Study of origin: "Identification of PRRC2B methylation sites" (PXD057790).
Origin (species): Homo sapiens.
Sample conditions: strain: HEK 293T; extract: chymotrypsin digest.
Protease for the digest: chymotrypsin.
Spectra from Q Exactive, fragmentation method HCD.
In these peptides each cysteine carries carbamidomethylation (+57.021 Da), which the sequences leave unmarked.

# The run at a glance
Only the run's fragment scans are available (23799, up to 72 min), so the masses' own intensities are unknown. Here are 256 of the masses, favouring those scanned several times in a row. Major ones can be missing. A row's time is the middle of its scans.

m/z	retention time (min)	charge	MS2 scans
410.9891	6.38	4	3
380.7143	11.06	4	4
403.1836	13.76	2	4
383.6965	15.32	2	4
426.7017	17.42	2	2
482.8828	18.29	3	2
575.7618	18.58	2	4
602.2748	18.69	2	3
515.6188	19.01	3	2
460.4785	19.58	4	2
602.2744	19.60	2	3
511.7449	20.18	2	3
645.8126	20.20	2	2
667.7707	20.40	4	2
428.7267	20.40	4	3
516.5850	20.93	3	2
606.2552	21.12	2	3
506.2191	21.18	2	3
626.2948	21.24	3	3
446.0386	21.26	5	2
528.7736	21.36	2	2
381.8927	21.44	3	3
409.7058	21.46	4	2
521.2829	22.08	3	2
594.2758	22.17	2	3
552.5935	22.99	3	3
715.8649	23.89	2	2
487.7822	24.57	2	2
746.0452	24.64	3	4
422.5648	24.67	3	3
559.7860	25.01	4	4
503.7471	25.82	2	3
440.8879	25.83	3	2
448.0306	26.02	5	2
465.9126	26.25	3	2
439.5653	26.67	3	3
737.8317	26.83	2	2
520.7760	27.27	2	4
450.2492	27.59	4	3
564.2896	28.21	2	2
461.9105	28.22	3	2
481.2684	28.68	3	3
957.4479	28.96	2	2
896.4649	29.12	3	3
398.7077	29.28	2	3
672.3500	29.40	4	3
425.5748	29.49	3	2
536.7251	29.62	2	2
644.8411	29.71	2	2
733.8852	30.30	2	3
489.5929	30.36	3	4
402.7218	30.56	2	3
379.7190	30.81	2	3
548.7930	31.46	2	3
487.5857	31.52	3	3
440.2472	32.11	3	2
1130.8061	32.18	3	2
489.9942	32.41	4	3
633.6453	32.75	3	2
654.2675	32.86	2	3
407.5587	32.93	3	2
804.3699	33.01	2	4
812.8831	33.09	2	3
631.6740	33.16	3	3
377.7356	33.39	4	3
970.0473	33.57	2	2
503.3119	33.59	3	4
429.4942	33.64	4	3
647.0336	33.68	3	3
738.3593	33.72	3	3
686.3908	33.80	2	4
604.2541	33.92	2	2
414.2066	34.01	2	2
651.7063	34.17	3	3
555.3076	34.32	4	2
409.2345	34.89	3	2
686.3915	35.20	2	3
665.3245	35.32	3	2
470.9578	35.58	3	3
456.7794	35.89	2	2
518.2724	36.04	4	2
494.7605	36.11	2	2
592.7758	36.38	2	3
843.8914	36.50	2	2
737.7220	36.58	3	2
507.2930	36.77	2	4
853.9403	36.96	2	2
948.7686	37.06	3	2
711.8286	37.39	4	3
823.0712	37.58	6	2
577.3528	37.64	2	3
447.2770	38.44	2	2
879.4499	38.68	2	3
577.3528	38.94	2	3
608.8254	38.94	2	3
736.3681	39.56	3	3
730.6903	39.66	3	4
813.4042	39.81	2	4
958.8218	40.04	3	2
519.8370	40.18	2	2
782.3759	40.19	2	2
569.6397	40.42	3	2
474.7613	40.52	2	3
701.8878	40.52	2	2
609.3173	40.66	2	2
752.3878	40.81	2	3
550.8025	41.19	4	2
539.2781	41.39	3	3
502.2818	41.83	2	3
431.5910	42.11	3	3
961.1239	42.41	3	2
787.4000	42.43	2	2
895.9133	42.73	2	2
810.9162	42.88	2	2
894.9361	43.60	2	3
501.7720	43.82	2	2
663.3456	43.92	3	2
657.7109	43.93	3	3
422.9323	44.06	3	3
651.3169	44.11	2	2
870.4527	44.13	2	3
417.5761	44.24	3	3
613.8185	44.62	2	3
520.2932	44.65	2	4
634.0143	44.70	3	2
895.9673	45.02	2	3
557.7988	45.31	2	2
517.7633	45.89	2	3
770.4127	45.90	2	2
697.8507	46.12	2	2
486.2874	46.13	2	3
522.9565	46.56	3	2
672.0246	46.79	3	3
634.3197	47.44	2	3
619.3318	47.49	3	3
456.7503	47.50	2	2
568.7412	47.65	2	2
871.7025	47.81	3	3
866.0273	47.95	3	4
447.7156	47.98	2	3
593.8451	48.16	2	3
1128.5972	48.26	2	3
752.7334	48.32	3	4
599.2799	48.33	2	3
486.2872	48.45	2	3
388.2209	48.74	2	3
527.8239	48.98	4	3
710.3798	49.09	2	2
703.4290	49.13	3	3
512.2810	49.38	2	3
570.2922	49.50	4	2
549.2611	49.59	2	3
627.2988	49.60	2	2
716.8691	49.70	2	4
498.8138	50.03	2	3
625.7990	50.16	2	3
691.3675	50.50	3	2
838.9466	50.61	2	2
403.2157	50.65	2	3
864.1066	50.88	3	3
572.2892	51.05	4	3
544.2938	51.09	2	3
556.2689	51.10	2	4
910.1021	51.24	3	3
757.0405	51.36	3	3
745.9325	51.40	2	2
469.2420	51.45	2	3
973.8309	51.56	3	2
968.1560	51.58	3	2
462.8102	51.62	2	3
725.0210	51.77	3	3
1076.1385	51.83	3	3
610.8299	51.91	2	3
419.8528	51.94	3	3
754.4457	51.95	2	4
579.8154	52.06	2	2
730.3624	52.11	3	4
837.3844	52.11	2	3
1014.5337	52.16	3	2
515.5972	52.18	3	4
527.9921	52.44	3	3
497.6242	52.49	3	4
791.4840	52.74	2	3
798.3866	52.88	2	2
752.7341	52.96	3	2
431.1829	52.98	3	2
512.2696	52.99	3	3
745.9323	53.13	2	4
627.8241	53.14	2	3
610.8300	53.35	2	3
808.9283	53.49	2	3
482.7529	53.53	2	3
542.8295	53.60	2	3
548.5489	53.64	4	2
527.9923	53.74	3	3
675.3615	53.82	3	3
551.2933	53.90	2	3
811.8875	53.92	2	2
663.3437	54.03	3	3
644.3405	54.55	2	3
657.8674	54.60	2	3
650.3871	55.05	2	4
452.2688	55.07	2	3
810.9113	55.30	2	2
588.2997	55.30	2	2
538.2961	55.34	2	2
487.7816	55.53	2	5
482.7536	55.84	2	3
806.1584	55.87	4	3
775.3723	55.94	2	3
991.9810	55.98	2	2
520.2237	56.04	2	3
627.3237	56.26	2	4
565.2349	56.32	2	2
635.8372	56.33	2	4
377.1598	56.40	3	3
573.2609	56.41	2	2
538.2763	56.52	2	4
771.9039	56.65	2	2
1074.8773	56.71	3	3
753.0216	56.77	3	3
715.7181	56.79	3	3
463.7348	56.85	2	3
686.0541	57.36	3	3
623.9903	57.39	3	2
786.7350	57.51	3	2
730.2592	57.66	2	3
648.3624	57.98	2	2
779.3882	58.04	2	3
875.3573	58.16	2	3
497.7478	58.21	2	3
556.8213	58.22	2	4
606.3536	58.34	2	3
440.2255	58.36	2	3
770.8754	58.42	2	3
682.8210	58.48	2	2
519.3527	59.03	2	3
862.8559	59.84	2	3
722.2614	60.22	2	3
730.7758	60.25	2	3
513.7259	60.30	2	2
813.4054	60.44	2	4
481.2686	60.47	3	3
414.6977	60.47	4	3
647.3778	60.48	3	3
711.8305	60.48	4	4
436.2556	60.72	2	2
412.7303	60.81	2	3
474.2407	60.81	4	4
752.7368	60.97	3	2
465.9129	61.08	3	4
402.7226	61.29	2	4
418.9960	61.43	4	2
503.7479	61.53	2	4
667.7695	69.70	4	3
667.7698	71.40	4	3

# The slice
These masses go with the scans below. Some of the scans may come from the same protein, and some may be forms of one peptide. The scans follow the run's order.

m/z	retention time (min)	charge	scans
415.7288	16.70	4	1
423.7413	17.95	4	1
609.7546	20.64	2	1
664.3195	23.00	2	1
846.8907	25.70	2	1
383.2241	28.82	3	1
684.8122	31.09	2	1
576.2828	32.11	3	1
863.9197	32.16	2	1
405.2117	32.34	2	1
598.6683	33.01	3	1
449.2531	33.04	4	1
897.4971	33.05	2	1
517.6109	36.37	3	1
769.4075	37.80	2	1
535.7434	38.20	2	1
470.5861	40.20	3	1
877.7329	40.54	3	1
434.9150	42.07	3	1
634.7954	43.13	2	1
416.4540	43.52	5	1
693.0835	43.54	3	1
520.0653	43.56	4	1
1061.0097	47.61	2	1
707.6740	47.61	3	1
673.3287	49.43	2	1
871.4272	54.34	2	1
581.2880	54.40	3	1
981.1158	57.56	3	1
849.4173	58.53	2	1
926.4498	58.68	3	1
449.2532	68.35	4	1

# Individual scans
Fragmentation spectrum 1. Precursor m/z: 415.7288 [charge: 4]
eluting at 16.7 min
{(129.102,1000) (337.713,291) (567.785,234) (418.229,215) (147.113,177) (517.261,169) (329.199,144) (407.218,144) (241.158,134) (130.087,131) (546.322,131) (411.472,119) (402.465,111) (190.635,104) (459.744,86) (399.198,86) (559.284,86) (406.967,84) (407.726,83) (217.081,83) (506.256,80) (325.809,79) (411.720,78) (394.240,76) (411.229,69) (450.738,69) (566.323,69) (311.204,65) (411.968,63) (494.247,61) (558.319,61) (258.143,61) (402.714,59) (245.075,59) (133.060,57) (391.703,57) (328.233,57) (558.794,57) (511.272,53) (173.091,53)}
Match: KKAPTTDEDKKAAEK
Conf.: almost certain, 99%
Source protein: Eukaryotic translation initiation factor 3 subunit C-like protein (EIF3CL, B5ME19) (or a close relative)
What each peak is:
129.102	b2(2+)
130.087	y1-17
147.113	y1
217.081	int(TD)
245.075	int(DE)
258.143	y2-18
311.204	b3-17
328.233	b3
329.199	y6-17(2+)
337.713	y6(2+)
411.229	p-18(4+)
411.472	p-17(4+)
411.720	p-17(4+) 13C
411.968	p-17(4+) 13C2
418.229	y4
450.738	y8-18(2+)
459.744	y8(2+)
511.272	y14(3+)
517.261	y9(2+)
546.322	y5
567.785	y10(2+)

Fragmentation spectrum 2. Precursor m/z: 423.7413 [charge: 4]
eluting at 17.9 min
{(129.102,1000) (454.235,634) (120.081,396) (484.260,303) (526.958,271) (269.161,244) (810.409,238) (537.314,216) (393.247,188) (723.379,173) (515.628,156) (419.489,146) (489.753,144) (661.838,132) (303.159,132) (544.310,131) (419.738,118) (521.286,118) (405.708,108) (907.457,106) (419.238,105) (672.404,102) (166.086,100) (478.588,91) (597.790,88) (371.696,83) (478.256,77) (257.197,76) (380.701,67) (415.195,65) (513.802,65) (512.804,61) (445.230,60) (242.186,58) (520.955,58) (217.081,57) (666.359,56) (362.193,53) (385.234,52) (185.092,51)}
Match: LKKKSEAPSGESRKF
Conf.: almost certain, 99%
Source protein: Eukaryotic translation initiation factor 3 subunit C-like protein (EIF3CL, B5ME19) (or a close relative)
What each peak is:
120.081	imm F
166.086	y1
185.092	int(PS)
217.081	int(SE)
242.186	b2
257.197	int(KK)
269.161	y4(2+)
303.159	y8(3+)
362.193	y6(2+)
393.247	b7(2+)
405.708	y7(2+)
419.238	p-18(4+)
419.489	p-17(4+)
419.738	p-17(4+) 13C
445.230	y8-18(2+)
454.235	y8(2+)
484.260	y13(3+)
489.753	y9(2+)
513.802	b10(2+)
526.958	y14(3+)
537.314	y4
597.790	y11(2+)
661.838	y12(2+)
666.359	y5
723.379	y6
810.409	y7
907.457	y8

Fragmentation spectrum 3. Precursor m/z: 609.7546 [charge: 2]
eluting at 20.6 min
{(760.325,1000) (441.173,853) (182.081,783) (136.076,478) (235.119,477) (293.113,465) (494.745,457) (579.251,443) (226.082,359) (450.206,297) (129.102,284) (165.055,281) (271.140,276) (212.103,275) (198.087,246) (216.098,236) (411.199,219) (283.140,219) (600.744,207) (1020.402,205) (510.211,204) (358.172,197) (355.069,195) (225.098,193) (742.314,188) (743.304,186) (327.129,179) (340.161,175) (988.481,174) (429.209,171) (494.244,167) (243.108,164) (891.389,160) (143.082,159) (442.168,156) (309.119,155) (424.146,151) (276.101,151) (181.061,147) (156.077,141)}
Match: QNTDPHSQEY
Conf.: highly likely, 90%
Source protein: Eukaryotic translation initiation factor 3 subunit C-like protein (EIF3CL, B5ME19) (or a close relative)
What each peak is:
136.076	imm Y
182.081	y1
198.087	int(NT-18)
216.098	int(NT)
225.098	b2-18
226.082	b2-17
235.119	int(PH)
243.108	b2
293.113	y2-18
327.129	b3-17
441.173	b4-18
450.206	int(PHSQ)
510.211	b9-18(2+)
579.251	int(PHSQE)
600.744	p-18(2+)
742.314	y6-18
743.304	y6-17
760.325	y6
1020.402	b9-17

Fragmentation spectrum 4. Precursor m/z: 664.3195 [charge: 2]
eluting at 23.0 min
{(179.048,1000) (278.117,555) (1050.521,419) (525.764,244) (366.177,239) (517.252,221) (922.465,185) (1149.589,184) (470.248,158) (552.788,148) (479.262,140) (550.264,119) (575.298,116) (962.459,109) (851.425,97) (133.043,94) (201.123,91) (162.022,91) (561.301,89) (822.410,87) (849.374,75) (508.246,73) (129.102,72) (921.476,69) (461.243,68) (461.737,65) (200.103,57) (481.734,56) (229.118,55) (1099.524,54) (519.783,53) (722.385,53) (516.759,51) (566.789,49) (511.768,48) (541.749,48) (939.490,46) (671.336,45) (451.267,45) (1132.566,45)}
Match: VEHLKDEAQVC
Conf.: almost certain, 99%
Source protein: Eukaryotic translation initiation factor 3 subunit C-like protein (EIF3CL, B5ME19) (or a close relative)
What each peak is:
133.043	imm C(cam)
179.048	y1
200.103	int(AQ)
201.123	a2
229.118	b2
278.117	y2
366.177	b3
451.267	a4
461.737	b8(2+)
479.262	b4
481.734	y8(2+)
516.759	b9-18(2+)
517.252	b9-17(2+)
525.764	b9(2+)
541.749	y9-17(2+)
550.264	y9(2+)
566.789	b10-17(2+)
575.298	b10(2+)
722.385	b6
849.374	y7
851.425	b7
922.465	b8
962.459	y8
1050.521	b9
1099.524	y9
1132.566	b10-17
1149.589	b10

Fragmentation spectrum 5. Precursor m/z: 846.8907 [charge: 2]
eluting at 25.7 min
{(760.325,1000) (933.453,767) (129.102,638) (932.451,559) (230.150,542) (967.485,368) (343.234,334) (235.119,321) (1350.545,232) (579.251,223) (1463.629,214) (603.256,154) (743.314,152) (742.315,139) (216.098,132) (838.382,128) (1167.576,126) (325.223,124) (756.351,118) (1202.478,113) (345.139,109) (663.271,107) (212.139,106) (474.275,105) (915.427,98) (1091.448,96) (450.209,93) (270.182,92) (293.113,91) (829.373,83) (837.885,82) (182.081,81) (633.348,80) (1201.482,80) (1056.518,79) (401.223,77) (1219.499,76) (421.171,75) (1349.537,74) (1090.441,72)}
Match: TKIMQNTDPHSQEY via the M+1 peak
Conf.: almost certain, 99%
Source protein: Eukaryotic translation initiation factor 3 subunit C-like protein (EIF3CL, B5ME19) (or a close relative)
What each peak is:
182.081	y1
212.139	b2-18
216.098	int(NT)
230.150	b2
235.119	int(PH)
293.113	y2-18
325.223	b3-18
343.234	b3
345.139	int(SQE)
421.171	y3-18
450.209	int(PHSQ)
474.275	b4
579.251	int(PHSQE)
663.271	y5
742.315	y6-18
743.314	y6-18 13C
760.325	y6
915.427	b8-17
932.451	b8
933.453	b8 13C
1090.441	y9
1091.448	y9 13C
1201.482	y10-17
1202.478	y10-17 13C
1349.537	y11
1350.545	y11 13C

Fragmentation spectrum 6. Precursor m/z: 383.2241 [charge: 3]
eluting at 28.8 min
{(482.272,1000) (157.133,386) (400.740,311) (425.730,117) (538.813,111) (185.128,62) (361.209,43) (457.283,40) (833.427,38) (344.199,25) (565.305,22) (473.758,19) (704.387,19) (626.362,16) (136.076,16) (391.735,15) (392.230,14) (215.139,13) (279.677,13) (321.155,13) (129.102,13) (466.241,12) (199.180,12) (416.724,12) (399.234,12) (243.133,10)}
Match: AIIERVQRY
Conf.: almost certain, 99%
Source protein: Eukaryotic translation initiation factor 3 subunit C-like protein (EIF3CL, B5ME19) (or a close relative)
What each peak is:
136.076	imm Y
157.133	a2
185.128	b2
215.139	int(IE-28)
243.133	int(IE)
321.155	y2-17
361.209	y5(2+)
399.234	int(IER)
416.724	y6-18(2+)
425.730	y6(2+)
466.241	y3
473.758	y7-17(2+)
482.272	y7(2+)
538.813	y8(2+)
565.305	y4
704.387	y5-17
833.427	y6-17

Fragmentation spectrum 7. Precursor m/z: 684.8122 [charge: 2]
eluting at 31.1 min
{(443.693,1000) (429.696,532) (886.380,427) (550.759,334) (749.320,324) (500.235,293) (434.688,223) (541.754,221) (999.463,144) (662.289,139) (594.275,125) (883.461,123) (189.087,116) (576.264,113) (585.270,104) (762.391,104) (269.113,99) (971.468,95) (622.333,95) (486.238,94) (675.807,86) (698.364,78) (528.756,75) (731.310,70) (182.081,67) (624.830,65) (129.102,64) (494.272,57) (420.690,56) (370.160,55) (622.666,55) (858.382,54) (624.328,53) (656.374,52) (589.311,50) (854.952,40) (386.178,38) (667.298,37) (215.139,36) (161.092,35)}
Match: NRDFESHITSY
Conf.: almost certain, 99%
Source protein: Eukaryotic translation initiation factor 3 subunit C-like protein (EIF3CL, B5ME19) (or a close relative)
What each peak is:
161.092	int(TS-28)
182.081	y1
189.087	int(TS)
215.139	int(IT)
269.113	y2
370.160	y3
386.178	b3
434.688	b7-18(2+)
443.693	b7(2+)
500.235	b8(2+)
541.754	b9-18(2+)
550.759	b9(2+)
585.270	b10-18(2+)
594.275	b10(2+)
662.289	b5
675.807	p-18(2+)
731.310	b6-18
749.320	b6
858.382	a7
886.380	b7
971.468	a8
999.463	b8

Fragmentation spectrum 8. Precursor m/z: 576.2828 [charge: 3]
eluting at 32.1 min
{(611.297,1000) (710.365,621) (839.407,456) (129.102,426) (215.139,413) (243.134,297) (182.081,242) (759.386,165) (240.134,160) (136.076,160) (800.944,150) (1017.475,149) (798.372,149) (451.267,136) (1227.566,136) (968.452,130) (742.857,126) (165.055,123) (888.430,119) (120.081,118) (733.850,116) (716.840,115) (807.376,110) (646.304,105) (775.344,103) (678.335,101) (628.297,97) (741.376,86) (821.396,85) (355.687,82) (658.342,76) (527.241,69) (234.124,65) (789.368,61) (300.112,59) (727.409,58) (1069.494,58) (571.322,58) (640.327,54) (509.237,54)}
Match: LEEKGTTEEVCRIY
Conf.: almost certain, 99%
Source protein: Eukaryotic translation initiation factor 3 subunit C-like protein (EIF3CL, B5ME19) (or a close relative)
What each peak is:
136.076	imm Y
182.081	y1
215.139	a2
243.134	b2
355.687	y5(2+)
451.267	y3
509.237	b9(2+)
611.297	y4
640.327	b6-18
658.342	b6
678.335	y11(2+)
710.365	y5
716.840	b12(2+)
733.850	y12-18(2+)
741.376	b7-18
742.857	y12(2+)
759.386	b7
798.372	y13-18(2+)
807.376	y13(2+)
821.396	y6-18
839.407	y6
888.430	b8
968.452	y7
1017.475	b9
1069.494	y8
1227.566	y10

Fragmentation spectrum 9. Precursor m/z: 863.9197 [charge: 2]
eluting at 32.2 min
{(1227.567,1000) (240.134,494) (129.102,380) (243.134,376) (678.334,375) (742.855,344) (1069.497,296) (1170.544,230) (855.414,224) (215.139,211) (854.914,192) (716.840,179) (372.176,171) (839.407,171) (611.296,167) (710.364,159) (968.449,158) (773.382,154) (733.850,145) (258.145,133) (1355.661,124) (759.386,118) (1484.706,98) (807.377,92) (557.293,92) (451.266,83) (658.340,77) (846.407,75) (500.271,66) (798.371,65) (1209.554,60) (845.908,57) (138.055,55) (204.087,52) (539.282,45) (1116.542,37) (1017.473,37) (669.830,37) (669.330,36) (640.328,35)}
The same neutral mass as scan 8, at another charge and at about the same time. Recurring here: that scan's y5, y6, y7, y8, y10, y11(2+), y12(2+) and y13(2+).
Match: LEEKGTTEEVCRIY
Conf.: almost certain, 99%
Source protein: Eukaryotic translation initiation factor 3 subunit C-like protein (EIF3CL, B5ME19) (or a close relative)
What each peak is:
215.139	a2
240.134	int(EK-18)
243.134	b2
258.145	int(EK)
372.176	b3
451.266	y3
500.271	b4
539.282	b5-18
557.293	b5
611.296	y4
640.328	b6-18
658.340	b6
669.330	y11-18(2+)
669.830	y11-18(2+) 13C
678.334	y11(2+)
710.364	y5
716.840	b12(2+)
733.850	y12-18(2+)
742.855	y12(2+)
759.386	b7
773.382	b13(2+)
798.371	y13-18(2+)
807.377	y13(2+)
839.407	y6
854.914	p-18(2+)
855.414	p-17(2+)
968.449	y7
1017.473	b9
1069.497	y8
1116.542	b10
1170.544	y9
1209.554	y10-18
1227.567	y10
1355.661	y11
1484.706	y12

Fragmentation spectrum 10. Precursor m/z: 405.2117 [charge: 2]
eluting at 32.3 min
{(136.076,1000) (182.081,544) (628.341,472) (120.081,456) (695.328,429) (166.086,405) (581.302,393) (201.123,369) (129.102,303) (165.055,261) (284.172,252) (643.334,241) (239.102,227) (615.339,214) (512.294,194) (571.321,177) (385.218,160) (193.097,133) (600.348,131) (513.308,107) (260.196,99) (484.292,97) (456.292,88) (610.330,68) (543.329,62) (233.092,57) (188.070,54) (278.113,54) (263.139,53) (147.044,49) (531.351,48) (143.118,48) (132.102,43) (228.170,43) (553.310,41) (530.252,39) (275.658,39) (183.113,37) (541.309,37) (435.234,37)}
Match: DLRVSGY
Conf.: almost certain, 99%
Source protein: Zinc transporter SLC39A7 (SLC39A7, Q92504)
What each peak is:
136.076	imm Y
182.081	y1
201.123	a2
239.102	y2
385.218	b3
456.292	a4
484.292	b4
553.310	b5-18
571.321	b5
581.302	y5
600.348	a6
610.330	b6-18
628.341	b6

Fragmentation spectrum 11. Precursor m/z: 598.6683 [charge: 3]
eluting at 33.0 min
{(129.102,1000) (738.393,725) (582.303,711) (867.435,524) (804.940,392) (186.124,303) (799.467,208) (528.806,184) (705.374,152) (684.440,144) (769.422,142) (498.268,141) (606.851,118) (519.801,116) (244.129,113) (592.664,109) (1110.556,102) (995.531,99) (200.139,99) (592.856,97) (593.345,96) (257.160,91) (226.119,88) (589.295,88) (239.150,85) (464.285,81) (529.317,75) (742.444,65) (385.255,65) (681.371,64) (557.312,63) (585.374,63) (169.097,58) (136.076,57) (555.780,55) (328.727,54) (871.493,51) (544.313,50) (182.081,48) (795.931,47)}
Match: GKAKSIVDKEGVPRFY
Conf.: almost certain, 99%
Source protein: Eukaryotic translation initiation factor 3 subunit C-like protein (EIF3CL, B5ME19) (or a close relative)
What each peak is:
136.076	imm Y
169.097	b2-17
182.081	y1
186.124	b2
200.139	int(KA)
239.150	b3-18
244.129	int(DK)
257.160	b3
385.255	b4
464.285	b9(2+)
498.268	y8(2+)
519.801	b10-18(2+)
528.806	b10(2+)
555.780	y9(2+)
557.312	b11(2+)
582.303	y4
585.374	b6
592.664	p-18(3+)
606.851	b12(2+)
681.371	y5
684.440	b7
705.374	y12(2+)
738.393	y6
769.422	y13(2+)
795.931	y14-18(2+)
799.467	b8
804.940	y14(2+)
867.435	y7
995.531	y8
1110.556	y9

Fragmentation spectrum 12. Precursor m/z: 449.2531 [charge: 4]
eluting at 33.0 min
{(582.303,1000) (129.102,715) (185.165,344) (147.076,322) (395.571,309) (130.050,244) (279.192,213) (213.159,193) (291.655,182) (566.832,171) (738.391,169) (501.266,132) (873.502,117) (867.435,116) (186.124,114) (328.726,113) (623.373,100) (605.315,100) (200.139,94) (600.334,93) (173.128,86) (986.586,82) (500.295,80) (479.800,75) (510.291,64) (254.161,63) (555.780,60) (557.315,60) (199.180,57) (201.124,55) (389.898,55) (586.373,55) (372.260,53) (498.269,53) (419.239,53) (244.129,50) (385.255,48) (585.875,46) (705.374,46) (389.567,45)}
The same neutral mass as scan 11, at another charge and at about the same time. Recurring here: that scan's b4, b11(2+), y4, y6, y7, y8(2+), y9(2+) and y12(2+).
Match: GKAKSIVDKEGVPRFY
Conf.: almost certain, 99%
Source protein: Eukaryotic translation initiation factor 3 subunit C-like protein (EIF3CL, B5ME19) (or a close relative)
What each peak is:
186.124	b2
291.655	y4(2+)
385.255	b4
498.269	y8(2+)
500.295	int(VPRF)
555.780	y9(2+)
557.315	b11(2+)
582.303	y4
605.315	y10(2+)
705.374	y12(2+)
738.391	y6
867.435	y7

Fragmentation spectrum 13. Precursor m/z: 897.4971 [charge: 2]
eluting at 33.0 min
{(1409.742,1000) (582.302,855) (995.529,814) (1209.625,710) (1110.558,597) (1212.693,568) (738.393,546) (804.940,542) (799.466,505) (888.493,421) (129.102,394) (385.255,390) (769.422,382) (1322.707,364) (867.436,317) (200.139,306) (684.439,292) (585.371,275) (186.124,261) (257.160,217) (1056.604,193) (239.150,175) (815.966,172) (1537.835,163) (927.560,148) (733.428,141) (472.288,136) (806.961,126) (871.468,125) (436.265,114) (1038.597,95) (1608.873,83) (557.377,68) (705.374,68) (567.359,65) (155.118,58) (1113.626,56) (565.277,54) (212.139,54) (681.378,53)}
The same neutral mass as scan 11, at another charge and at about the same time. The peaks in common include scan 11's y4, y6, y7, y8, y9, y12(2+), y13(2+) and y14(2+).
Match: GKAKSIVDKEGVPRFY
Conf.: almost certain, 99%
Source protein: Eukaryotic translation initiation factor 3 subunit C-like protein (EIF3CL, B5ME19) (or a close relative)
What each peak is:
186.124	b2
200.139	int(KA)
239.150	b3-18
257.160	b3
385.255	b4
472.288	b5
557.377	a6
565.277	y4-17
567.359	b6-18
582.302	y4
585.371	b6
684.439	b7
705.374	y12(2+)
733.428	b14(2+)
738.393	y6
769.422	y13(2+)
799.466	b8
804.940	y14(2+)
806.961	b15(2+)
867.436	y7
888.493	p-18(2+)
927.560	b9
995.529	y8
1038.597	b10-18
1056.604	b10
1110.558	y9
1113.626	b11
1209.625	y10
1212.693	b12
1322.707	y11
1409.742	y12
1537.835	y13
1608.873	y14

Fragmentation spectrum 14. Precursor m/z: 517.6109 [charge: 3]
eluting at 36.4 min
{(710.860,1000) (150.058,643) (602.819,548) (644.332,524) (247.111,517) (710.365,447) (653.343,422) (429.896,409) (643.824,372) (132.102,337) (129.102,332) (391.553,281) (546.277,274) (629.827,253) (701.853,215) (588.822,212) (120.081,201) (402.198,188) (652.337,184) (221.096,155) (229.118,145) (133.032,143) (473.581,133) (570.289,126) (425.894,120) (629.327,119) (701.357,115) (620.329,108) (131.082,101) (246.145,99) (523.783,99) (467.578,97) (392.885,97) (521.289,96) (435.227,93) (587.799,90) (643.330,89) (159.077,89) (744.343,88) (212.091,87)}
Match: SAKDKRFEELTNL
Conf.: almost certain, 99%
Source protein: Eukaryotic translation initiation factor 3 subunit C-like protein (EIF3CL, B5ME19) (or a close relative)
What each peak is:
120.081	imm F
131.082	a2
132.102	y1
159.077	b2
229.118	y2-17
246.145	y2
402.198	b4
546.277	b9(2+)
602.819	b10(2+)
644.332	b11-18(2+)
653.343	b11(2+)
701.357	b12-18(2+)
701.853	b12-17(2+)
710.365	b12(2+)

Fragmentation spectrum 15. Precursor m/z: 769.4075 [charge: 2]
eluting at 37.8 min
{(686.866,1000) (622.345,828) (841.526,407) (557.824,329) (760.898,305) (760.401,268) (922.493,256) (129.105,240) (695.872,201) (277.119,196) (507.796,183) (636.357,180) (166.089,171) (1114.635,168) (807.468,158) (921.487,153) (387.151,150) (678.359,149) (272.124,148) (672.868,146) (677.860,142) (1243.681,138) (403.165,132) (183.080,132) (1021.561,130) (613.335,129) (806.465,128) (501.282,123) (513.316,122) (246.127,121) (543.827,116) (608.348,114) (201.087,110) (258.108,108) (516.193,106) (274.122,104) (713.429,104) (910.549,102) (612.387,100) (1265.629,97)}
Match: KIRDVTKCLEEF
Conf.: almost certain, 99%
Source protein: Eukaryotic translation initiation factor 3 subunit C-like protein (EIF3CL, B5ME19) (or a close relative)
What each peak is:
246.127	int(CL-28)
274.122	int(CL)
277.119	y2-18
403.165	int(CLE)
501.282	b8(2+)
513.316	b4
557.824	b9(2+)
612.387	b5
613.335	b10-18(2+)
622.345	b10(2+)
677.860	b11-18(2+)
678.359	b11-17(2+)
686.866	b11(2+)
713.429	b6
760.401	p-18(2+)
760.898	p-17(2+)
841.526	b7
1114.635	b9
1243.681	b10

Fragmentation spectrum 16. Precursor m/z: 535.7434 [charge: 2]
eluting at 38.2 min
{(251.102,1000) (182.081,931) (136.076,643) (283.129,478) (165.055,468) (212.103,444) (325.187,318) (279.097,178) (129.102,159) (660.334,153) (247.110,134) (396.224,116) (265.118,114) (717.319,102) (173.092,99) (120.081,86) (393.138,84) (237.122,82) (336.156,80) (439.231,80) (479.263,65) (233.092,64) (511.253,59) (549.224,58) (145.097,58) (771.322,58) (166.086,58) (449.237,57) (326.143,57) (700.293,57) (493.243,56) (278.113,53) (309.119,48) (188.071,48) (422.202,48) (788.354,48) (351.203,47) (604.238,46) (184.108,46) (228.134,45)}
Match: DYNPNLATY
Conf.: almost certain, 99%
Source protein: Eukaryotic translation initiation factor 3 subunit C-like protein (EIF3CL, B5ME19) (or a close relative)
What each peak is:
136.076	imm Y
145.097	int(AT-28)
173.092	int(AT)
182.081	y1
184.108	int(NP-28)
212.103	int(NP)
228.134	int(NL)
251.102	a2
265.118	y2-18
278.113	int(YN)
279.097	b2
283.129	y2
325.187	int(PNL)
326.143	int(NPN)
336.156	y3-18
393.138	b3
396.224	int(PNLA)
439.231	int(NPNL)
449.237	y4-18
604.238	b5
660.334	y6-18
700.293	b6-17
717.319	b6
771.322	b7-17
788.354	b7

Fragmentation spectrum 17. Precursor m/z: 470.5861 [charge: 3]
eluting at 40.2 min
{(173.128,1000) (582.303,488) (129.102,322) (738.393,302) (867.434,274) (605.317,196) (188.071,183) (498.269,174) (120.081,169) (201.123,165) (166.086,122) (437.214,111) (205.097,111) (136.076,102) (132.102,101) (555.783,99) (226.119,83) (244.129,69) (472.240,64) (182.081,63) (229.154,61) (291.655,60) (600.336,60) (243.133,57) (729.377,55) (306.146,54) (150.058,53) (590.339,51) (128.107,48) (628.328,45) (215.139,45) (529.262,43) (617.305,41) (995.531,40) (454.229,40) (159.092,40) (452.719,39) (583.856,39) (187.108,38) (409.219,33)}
Relative to scan 13, the neutral mass is about 384.24 Da lighter. The peaks in common include that scan's y4, y6, y7 and y8. Shifted by that mass: scan 13's b6 to 201.123 (b2 here), b11 to 729.377 (b7 here).
Match: SIVDKEGVPRFY
Conf.: almost certain, 99%
Source protein: Eukaryotic translation initiation factor 3 subunit C-like protein (EIF3CL, B5ME19) (or a close relative)
What each peak is:
120.081	imm F
136.076	imm Y
173.128	a2
182.081	y1
201.123	b2
244.129	int(DK)
291.655	y4(2+)
472.240	int(VDKE)
498.269	y8(2+)
555.783	y9(2+)
582.303	y4
605.317	y10(2+)
729.377	b7
738.393	y6
867.434	y7
995.531	y8

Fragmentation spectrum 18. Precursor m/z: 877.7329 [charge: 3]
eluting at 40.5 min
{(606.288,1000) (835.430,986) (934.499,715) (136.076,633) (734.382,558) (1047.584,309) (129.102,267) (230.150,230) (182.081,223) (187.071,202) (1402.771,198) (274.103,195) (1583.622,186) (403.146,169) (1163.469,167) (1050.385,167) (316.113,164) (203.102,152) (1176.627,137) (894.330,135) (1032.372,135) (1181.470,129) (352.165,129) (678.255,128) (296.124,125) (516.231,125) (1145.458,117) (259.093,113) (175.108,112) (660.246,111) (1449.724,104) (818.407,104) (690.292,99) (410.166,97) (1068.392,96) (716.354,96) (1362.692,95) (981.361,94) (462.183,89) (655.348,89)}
Match: TTGSDSESESSLSGEELVTKPVGGNY via the M+1 peak
Conf.: highly likely, 90%
Source protein: Eukaryotic translation initiation factor 3 subunit C-like protein (EIF3CL, B5ME19) (or a close relative)
What each peak is:
136.076	imm Y
175.108	a2
182.081	y1
187.071	int(GE)
203.102	b2
230.150	int(TK)
259.093	int(EE)
274.103	int(SGE)
296.124	y2
316.113	int(GEE)
403.146	int(SGEE)
410.166	y4
462.183	b5
606.288	y6
660.246	b7-18
678.255	b7
716.354	y14-18(2+)
734.382	y7
818.407	y8-17
835.430	y8
894.330	b9
934.499	y9
981.361	b10
1047.584	y10
1050.385	b11-18
1068.392	b11
1163.469	b12-18
1176.627	y11
1181.470	b12
1362.692	y13
1449.724	y14
1583.622	b16

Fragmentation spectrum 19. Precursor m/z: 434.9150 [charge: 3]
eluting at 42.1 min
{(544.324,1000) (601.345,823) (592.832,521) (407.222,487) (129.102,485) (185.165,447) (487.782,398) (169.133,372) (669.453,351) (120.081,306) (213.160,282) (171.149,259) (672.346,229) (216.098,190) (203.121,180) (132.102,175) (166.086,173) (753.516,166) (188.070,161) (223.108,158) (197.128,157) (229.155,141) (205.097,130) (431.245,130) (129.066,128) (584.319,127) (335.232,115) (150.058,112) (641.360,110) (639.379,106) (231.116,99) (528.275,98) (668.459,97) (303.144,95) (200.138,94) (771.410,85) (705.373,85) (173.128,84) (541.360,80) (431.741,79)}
Match: TNLIRTIRNAM
Conf.: almost certain, 99%
Source protein: Eukaryotic translation initiation factor 3 subunit C-like protein (EIF3CL, B5ME19) (or a close relative)
What each peak is:
150.058	y1
216.098	b2
431.245	y7(2+)
487.782	y8(2+)
544.324	y9(2+)
592.832	y10-17(2+)
601.345	y10(2+)
705.373	y6

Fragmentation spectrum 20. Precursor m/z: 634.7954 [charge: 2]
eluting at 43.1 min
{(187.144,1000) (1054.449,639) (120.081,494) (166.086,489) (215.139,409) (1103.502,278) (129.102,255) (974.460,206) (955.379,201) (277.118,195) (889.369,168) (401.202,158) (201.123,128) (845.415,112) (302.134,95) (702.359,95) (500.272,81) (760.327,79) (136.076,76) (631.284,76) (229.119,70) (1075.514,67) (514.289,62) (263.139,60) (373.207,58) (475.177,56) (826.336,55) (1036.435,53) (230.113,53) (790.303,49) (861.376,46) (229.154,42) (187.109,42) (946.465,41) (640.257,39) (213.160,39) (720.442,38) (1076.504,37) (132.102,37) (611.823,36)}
Match: TLVERMDEEF
Conf.: almost certain, 99%
Source protein: Eukaryotic translation initiation factor 3 subunit C-like protein (EIF3CL, B5ME19) (or a close relative)
What each peak is:
120.081	imm F
166.086	y1
187.144	a2
201.123	int(VE-28)
213.160	int(LV)
215.139	b2
229.119	int(VE)
277.118	y2-18
826.336	y6
845.415	b7
946.465	a8
955.379	y7
974.460	b8
1036.435	y8-18
1054.449	y8
1075.514	a9
1103.502	b9

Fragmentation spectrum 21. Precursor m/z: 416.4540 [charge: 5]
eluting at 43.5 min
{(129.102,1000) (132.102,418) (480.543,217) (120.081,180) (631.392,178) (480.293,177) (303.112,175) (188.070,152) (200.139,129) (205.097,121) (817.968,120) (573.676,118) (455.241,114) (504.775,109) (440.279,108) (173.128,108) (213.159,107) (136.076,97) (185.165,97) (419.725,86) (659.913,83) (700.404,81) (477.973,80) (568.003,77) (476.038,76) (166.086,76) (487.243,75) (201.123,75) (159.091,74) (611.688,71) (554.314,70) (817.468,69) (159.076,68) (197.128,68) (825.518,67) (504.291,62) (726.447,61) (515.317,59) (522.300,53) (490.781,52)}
Match: AKGTEITHAVVIKKLNEIL via the M+1 peak
Conf.: highly likely, 90%
Source protein: Eukaryotic translation initiation factor 3 subunit C-like protein (EIF3CL, B5ME19) (or a close relative)
What each peak is:
120.081	b3-18(2+)
132.102	y1
200.139	b2
419.725	b8(2+)
455.241	b9(2+)
487.243	b5
504.775	b10(2+)
554.314	b11(2+)
611.688	b17(3+)

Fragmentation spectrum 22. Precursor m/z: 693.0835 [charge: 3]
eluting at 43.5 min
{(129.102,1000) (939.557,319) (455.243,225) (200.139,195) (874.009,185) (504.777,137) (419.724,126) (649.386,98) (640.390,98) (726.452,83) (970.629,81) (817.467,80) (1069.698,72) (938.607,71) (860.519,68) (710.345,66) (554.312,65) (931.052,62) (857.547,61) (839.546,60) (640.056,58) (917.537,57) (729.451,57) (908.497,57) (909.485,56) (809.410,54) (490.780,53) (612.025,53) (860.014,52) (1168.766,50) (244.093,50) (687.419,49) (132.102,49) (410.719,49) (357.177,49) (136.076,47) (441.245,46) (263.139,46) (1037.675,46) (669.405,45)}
Match: AKGTEITHAVVIKKLNEIL
Conf.: almost certain, 99%
Source protein: Eukaryotic translation initiation factor 3 subunit C-like protein (EIF3CL, B5ME19) (or a close relative)
What each peak is:
132.102	y1
200.139	b2
244.093	int(NE)
357.177	int(LNE)
410.719	b8-18(2+)
419.724	b8(2+)
455.243	b9(2+)
504.777	b10(2+)
554.312	b11(2+)
669.405	y18(3+)
729.451	y6
857.547	y7
860.519	y15(2+)
909.485	b9
931.052	y17-17(2+)
939.557	y17(2+)
970.629	y8
1069.698	y9
1168.766	y10

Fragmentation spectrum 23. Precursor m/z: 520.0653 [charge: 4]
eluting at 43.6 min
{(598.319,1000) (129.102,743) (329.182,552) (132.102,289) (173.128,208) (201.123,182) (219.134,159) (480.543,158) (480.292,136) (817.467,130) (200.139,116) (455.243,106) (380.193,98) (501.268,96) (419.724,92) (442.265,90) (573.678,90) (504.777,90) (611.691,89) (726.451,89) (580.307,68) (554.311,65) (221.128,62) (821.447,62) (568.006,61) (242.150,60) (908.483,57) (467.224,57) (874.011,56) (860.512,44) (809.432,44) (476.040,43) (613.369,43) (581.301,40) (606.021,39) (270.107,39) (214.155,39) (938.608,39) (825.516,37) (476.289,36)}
Same neutral mass as scan 22, at another charge and at about the same time. Recurring here: that scan's b2, b8(2+), b9(2+), b10(2+), b11(2+) and y1.
Match: AKGTEITHAVVIKKLNEIL
Conf.: highly likely, 90%
Source protein: Eukaryotic translation initiation factor 3 subunit C-like protein (EIF3CL, B5ME19) (or a close relative)
What each peak is:
132.102	y1
200.139	b2
419.724	b8(2+)
455.243	b9(2+)
504.777	b10(2+)
554.311	b11(2+)
611.691	b17(3+)

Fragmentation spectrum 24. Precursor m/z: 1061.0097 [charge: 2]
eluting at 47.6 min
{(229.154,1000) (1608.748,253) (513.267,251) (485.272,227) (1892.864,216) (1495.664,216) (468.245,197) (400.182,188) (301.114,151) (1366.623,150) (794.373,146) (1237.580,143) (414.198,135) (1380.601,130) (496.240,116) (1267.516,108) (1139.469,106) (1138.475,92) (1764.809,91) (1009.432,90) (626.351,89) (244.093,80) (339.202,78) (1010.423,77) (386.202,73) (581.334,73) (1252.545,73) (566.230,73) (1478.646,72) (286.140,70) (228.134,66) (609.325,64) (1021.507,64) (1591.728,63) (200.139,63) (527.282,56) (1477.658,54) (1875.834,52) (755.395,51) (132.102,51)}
Match: VGENILEESENLHNADQPL
Conf.: almost certain, 99%
Source protein: Eukaryotic translation initiation factor 3 subunit C-like protein (EIF3CL, B5ME19) (or a close relative)
What each peak is:
132.102	y1
200.139	int(NI-28)
228.134	int(NI)
229.154	y2
244.093	int(EN)
286.140	b3
301.114	int(GEN)
339.202	y3-18
400.182	b4
414.198	int(GENI)
485.272	a5
496.240	b5-17
513.267	b5
609.325	b6-17
626.351	b6
755.395	b7
794.373	y7
1021.507	y9
1237.580	y11
1366.623	y12
1477.658	y13-18
1478.646	y13-17
1495.664	y13
1591.728	y14-17
1608.748	y14
1764.809	b16
1875.834	b17-17
1892.864	b17

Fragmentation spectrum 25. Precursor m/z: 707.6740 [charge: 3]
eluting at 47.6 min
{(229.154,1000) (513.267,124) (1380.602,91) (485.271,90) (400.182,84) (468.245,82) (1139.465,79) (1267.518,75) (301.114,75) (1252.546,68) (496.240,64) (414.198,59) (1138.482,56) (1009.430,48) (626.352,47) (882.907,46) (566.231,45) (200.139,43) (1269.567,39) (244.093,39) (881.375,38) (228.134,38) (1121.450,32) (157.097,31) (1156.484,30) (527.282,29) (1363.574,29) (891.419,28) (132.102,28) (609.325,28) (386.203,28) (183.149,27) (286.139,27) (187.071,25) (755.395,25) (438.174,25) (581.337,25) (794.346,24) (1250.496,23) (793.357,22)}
The same neutral mass as scan 24, at another charge and at about the same time. Recurring here: that scan's b3, b4, b5, b6, b7, y1 and y2.
Match: VGENILEESENLHNADQPL
Conf.: almost certain, 99%
Source protein: Eukaryotic translation initiation factor 3 subunit C-like protein (EIF3CL, B5ME19) (or a close relative)
What each peak is:
132.102	y1
157.097	b2
187.071	int(GE)
200.139	int(NI-28)
228.134	int(NI)
229.154	y2
244.093	int(EN)
286.139	b3
301.114	int(GEN)
400.182	b4
414.198	int(GENI)
438.174	int(HNAD)
485.271	a5
496.240	b5-17
513.267	b5
609.325	b6-17
626.352	b6
755.395	b7
882.907	b16(2+)

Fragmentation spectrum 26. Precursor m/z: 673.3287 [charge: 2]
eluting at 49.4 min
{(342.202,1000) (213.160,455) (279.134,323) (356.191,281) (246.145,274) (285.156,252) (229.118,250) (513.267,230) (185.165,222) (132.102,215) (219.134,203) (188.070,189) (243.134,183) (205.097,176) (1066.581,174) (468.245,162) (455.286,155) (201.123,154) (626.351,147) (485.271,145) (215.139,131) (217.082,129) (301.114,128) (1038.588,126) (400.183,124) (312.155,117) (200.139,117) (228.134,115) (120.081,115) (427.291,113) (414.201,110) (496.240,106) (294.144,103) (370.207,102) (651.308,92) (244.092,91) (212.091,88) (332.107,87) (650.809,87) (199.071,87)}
Relative to scan 25, this peptide measures about 775.36 Da lighter. Recurring here: that scan's b4, b5, b6 and y1.
Match: VGENILEESENL
Conf.: highly likely, 90%
Source protein: Eukaryotic translation initiation factor 3 subunit C-like protein (EIF3CL, B5ME19) (or a close relative)
What each peak is:
132.102	y1
228.134	y2-18
229.118	y2-17
246.145	y2
400.183	b4
485.271	a5
496.240	b5-17
513.267	b5
626.351	b6

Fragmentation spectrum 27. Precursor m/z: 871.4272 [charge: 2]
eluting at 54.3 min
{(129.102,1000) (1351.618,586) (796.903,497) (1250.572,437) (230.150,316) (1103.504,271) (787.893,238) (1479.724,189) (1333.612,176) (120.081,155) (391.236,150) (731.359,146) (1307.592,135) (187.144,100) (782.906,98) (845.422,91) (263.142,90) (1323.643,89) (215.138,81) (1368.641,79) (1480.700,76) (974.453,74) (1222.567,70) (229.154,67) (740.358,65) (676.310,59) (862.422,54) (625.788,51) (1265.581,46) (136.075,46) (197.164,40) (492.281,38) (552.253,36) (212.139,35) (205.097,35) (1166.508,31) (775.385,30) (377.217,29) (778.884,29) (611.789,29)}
Compared with scan 20, this peptide measures about 473.26 Da heavier. Recurring here: that scan's b2, b7, b8 and b9.
Match: TLVERMDEEFTKIM
Conf.: almost certain, 99%
Source protein: Eukaryotic translation initiation factor 3 subunit C-like protein (EIF3CL, B5ME19) (or a close relative)
What each peak is:
120.081	imm F
187.144	a2
212.139	int(TK-18)
215.138	b2
230.150	int(TK)
263.142	y2
377.217	int(FTK)
391.236	y3
492.281	y4
552.253	b9(2+)
625.788	b10(2+)
676.310	b11(2+)
731.359	b12-18(2+)
740.358	b12(2+)
787.893	b13-18(2+)
796.903	b13(2+)
845.422	b7
862.422	p-18(2+)
974.453	b8
1103.504	b9
1222.567	a10
1250.572	b10
1333.612	b11-18
1351.618	b11
1479.724	b12

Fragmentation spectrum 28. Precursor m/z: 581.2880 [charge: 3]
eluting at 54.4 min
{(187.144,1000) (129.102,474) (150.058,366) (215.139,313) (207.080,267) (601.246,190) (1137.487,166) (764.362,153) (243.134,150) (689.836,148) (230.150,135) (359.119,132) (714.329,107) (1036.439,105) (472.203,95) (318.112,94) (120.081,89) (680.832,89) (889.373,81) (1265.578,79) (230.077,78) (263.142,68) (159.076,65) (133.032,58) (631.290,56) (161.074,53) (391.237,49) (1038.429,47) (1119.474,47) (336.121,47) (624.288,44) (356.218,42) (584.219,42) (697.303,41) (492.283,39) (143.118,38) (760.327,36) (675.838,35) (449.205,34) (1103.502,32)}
Same neutral mass as scan 27, in a different charge state and at about the same time. The peaks in common include that scan's b2, b9, y2, y3 and y4.
Match: TLVERMDEEFTKIM
Conf.: highly likely, 90%
Source protein: Eukaryotic translation initiation factor 3 subunit C-like protein (EIF3CL, B5ME19) (or a close relative)
What each peak is:
120.081	imm F
150.058	y1
187.144	a2
215.139	b2
230.150	int(TK)
263.142	y2
391.237	y3
492.283	y4
764.362	y12(2+)
1103.502	b9

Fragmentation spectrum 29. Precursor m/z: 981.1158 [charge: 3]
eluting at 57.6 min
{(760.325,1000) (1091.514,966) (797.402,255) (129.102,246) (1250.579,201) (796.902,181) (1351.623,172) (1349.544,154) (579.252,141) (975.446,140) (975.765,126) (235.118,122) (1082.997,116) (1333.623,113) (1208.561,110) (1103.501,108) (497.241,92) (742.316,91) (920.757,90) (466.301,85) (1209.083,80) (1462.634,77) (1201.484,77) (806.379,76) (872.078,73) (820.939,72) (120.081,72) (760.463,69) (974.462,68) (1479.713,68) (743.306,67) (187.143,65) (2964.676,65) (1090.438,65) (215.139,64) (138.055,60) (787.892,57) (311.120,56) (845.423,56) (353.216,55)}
Relative to scan 28, the neutral mass is about 1199.48 Da heavier. Shared peaks include scan 28's b2 and b9. Moved by the same mass: that scan's y1 to 1349.544 (y11 here), y2 to 1462.634 (y12 here).
Match: TLVERMDEEFTKIMQNTDPHSQEY
Conf.: almost certain, 99%
Source protein: Eukaryotic translation initiation factor 3 subunit C-like protein (EIF3CL, B5ME19) (or a close relative)
What each peak is:
120.081	imm F
187.143	a2
215.139	b2
235.118	int(PH)
311.120	y2
579.252	int(PHSQE)
742.316	y6-18
743.306	y6-17
760.325	y6
787.892	b13-18(2+)
796.902	b13(2+)
797.402	b13(2+) 13C
845.423	b7
974.462	b8
975.446	p-17(3+)
1082.997	b18-17(2+)
1090.438	y9
1091.514	b18(2+)
1103.501	b9
1201.484	y10-17
1208.561	b20(2+)
1250.579	b10
1333.623	b11-18
1349.544	y11
1351.623	b11
1462.634	y12
1479.713	b12

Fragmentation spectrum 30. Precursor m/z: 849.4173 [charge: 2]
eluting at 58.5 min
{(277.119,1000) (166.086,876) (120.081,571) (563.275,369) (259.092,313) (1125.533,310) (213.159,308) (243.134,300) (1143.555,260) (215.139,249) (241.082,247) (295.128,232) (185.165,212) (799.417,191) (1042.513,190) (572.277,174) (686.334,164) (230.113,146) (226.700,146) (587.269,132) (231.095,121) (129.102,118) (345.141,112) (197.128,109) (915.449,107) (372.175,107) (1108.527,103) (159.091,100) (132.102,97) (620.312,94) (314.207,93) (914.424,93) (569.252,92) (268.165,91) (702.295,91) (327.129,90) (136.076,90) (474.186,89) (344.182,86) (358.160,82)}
Match: none found

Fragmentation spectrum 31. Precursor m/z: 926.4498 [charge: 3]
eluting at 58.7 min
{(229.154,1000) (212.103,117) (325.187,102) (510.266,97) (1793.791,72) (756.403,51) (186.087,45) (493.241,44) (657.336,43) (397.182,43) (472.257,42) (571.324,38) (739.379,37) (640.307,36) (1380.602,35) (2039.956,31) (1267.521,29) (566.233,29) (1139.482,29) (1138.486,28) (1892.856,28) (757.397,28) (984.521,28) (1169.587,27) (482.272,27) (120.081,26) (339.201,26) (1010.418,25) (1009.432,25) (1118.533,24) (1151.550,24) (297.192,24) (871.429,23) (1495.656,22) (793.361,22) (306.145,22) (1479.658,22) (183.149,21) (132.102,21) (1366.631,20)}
Compared with scan 24, this peptide measures about 656.32 Da heavier. Shared peaks include scan 24's y1, y2, y12 and y13. Moved by the same mass: that scan's b5 to 1169.587 (b11 here).
Match: ANPNIFVGENILEESENLHNADQPL
Conf.: highly likely, 90%
Source protein: Eukaryotic translation initiation factor 3 subunit C-like protein (EIF3CL, B5ME19) (or a close relative)
What each peak is:
120.081	imm F
132.102	y1
186.087	b2
212.103	int(NP)
229.154	y2
325.187	int(PNI)
339.201	y3-18
397.182	b4
472.257	int(PNIF)
482.272	a5
493.241	b5-17
510.266	b5
571.324	int(PNIFV)
640.307	b6-17
657.336	b6
739.379	b7-17
756.403	b7
1169.587	b11
1366.631	y12
1495.656	y13

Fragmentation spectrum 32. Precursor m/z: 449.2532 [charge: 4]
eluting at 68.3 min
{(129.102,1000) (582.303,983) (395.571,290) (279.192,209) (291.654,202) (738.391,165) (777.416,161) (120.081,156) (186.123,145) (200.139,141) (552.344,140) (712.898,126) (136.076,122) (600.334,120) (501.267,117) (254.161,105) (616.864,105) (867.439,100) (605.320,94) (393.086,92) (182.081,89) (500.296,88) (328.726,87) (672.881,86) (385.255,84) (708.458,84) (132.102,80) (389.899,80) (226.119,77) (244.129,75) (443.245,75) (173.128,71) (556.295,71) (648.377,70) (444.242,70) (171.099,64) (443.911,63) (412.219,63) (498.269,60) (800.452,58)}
Same precursor as scan 12, but 35 min later. Shared peaks include scan 12's b2, b4, y4, y4(2+), y6, y7, y8(2+) and y10(2+).
Match: GKAKSIVDKEGVPRFY
Conf.: almost certain, 99%
Source protein: Eukaryotic translation initiation factor 3 subunit C-like protein (EIF3CL, B5ME19) (or a close relative)
What each peak is:
120.081	b3-18(2+)
136.076	imm Y
182.081	y1
186.123	b2
291.654	y4(2+)
385.255	b4
498.269	y8(2+)
500.296	int(VPRF)
582.303	y4
605.320	y10(2+)
738.391	y6
867.439	y7

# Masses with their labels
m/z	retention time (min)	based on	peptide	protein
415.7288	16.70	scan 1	KKAPTTDEDKKAAEK	EIF3CL (or a close relative)
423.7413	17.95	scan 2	LKKKSEAPSGESRKF	EIF3CL (or a close relative)
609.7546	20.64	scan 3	QNTDPHSQEY	EIF3CL (or a close relative)
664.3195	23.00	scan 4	VEHLKDEAQVC	EIF3CL (or a close relative)
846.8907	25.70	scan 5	TKIMQNTDPHSQEY via the M+1 peak	EIF3CL (or a close relative)
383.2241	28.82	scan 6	AIIERVQRY	EIF3CL (or a close relative)
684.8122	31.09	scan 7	NRDFESHITSY	EIF3CL (or a close relative)
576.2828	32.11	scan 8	LEEKGTTEEVCRIY	EIF3CL (or a close relative)
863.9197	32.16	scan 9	LEEKGTTEEVCRIY	EIF3CL (or a close relative)
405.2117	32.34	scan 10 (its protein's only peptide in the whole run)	DLRVSGY	SLC39A7 (rests on one peptide)
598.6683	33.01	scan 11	GKAKSIVDKEGVPRFY	EIF3CL (or a close relative)
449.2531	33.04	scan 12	GKAKSIVDKEGVPRFY	EIF3CL (or a close relative)
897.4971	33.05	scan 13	GKAKSIVDKEGVPRFY	EIF3CL (or a close relative)
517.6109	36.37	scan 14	SAKDKRFEELTNL	EIF3CL (or a close relative)
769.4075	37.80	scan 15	KIRDVTKCLEEF	EIF3CL (or a close relative)
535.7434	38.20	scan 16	DYNPNLATY	EIF3CL (or a close relative)
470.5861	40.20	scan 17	SIVDKEGVPRFY	EIF3CL (or a close relative)
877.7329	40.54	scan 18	TTGSDSESESSLSGEELVTKPVGGNY via the M+1 peak	EIF3CL (or a close relative)
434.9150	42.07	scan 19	TNLIRTIRNAM	EIF3CL (or a close relative)
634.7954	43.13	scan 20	TLVERMDEEF	EIF3CL (or a close relative)
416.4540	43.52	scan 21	AKGTEITHAVVIKKLNEIL via the M+1 peak	EIF3CL (or a close relative)
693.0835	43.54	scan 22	AKGTEITHAVVIKKLNEIL	EIF3CL (or a close relative)
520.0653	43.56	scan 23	AKGTEITHAVVIKKLNEIL	EIF3CL (or a close relative)
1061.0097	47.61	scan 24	VGENILEESENLHNADQPL	EIF3CL (or a close relative)
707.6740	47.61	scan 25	VGENILEESENLHNADQPL	EIF3CL (or a close relative)
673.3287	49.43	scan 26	VGENILEESENL	EIF3CL (or a close relative)
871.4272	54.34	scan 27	TLVERMDEEFTKIM	EIF3CL (or a close relative)
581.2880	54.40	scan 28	TLVERMDEEFTKIM	EIF3CL (or a close relative)
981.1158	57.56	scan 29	TLVERMDEEFTKIMQNTDPHSQEY	EIF3CL (or a close relative)
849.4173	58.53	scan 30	unknown	-
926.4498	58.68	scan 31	ANPNIFVGENILEESENLHNADQPL	EIF3CL (or a close relative)
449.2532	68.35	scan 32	GKAKSIVDKEGVPRFY	EIF3CL (or a close relative)

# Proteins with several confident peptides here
- Scans 1, 2, 3, 4, 5, 6, 7, 8, 9, 11, 12, 13, 14, 15, 16, 17, 18, 19, 20, 21, 22, 23, 24, 25, 26, 27, 28, 29, 31 and 32: 22 peptides of Eukaryotic translation initiation factor 3 subunit C-like protein (EIF3CL, B5ME19). These scans cover residues 6-31, 51-83, 91-106, 149-159, 197-211, 258-272, 320-338, 385-393, 415-439 and 447-504 of its 914 residues. Each could also come from a close relative.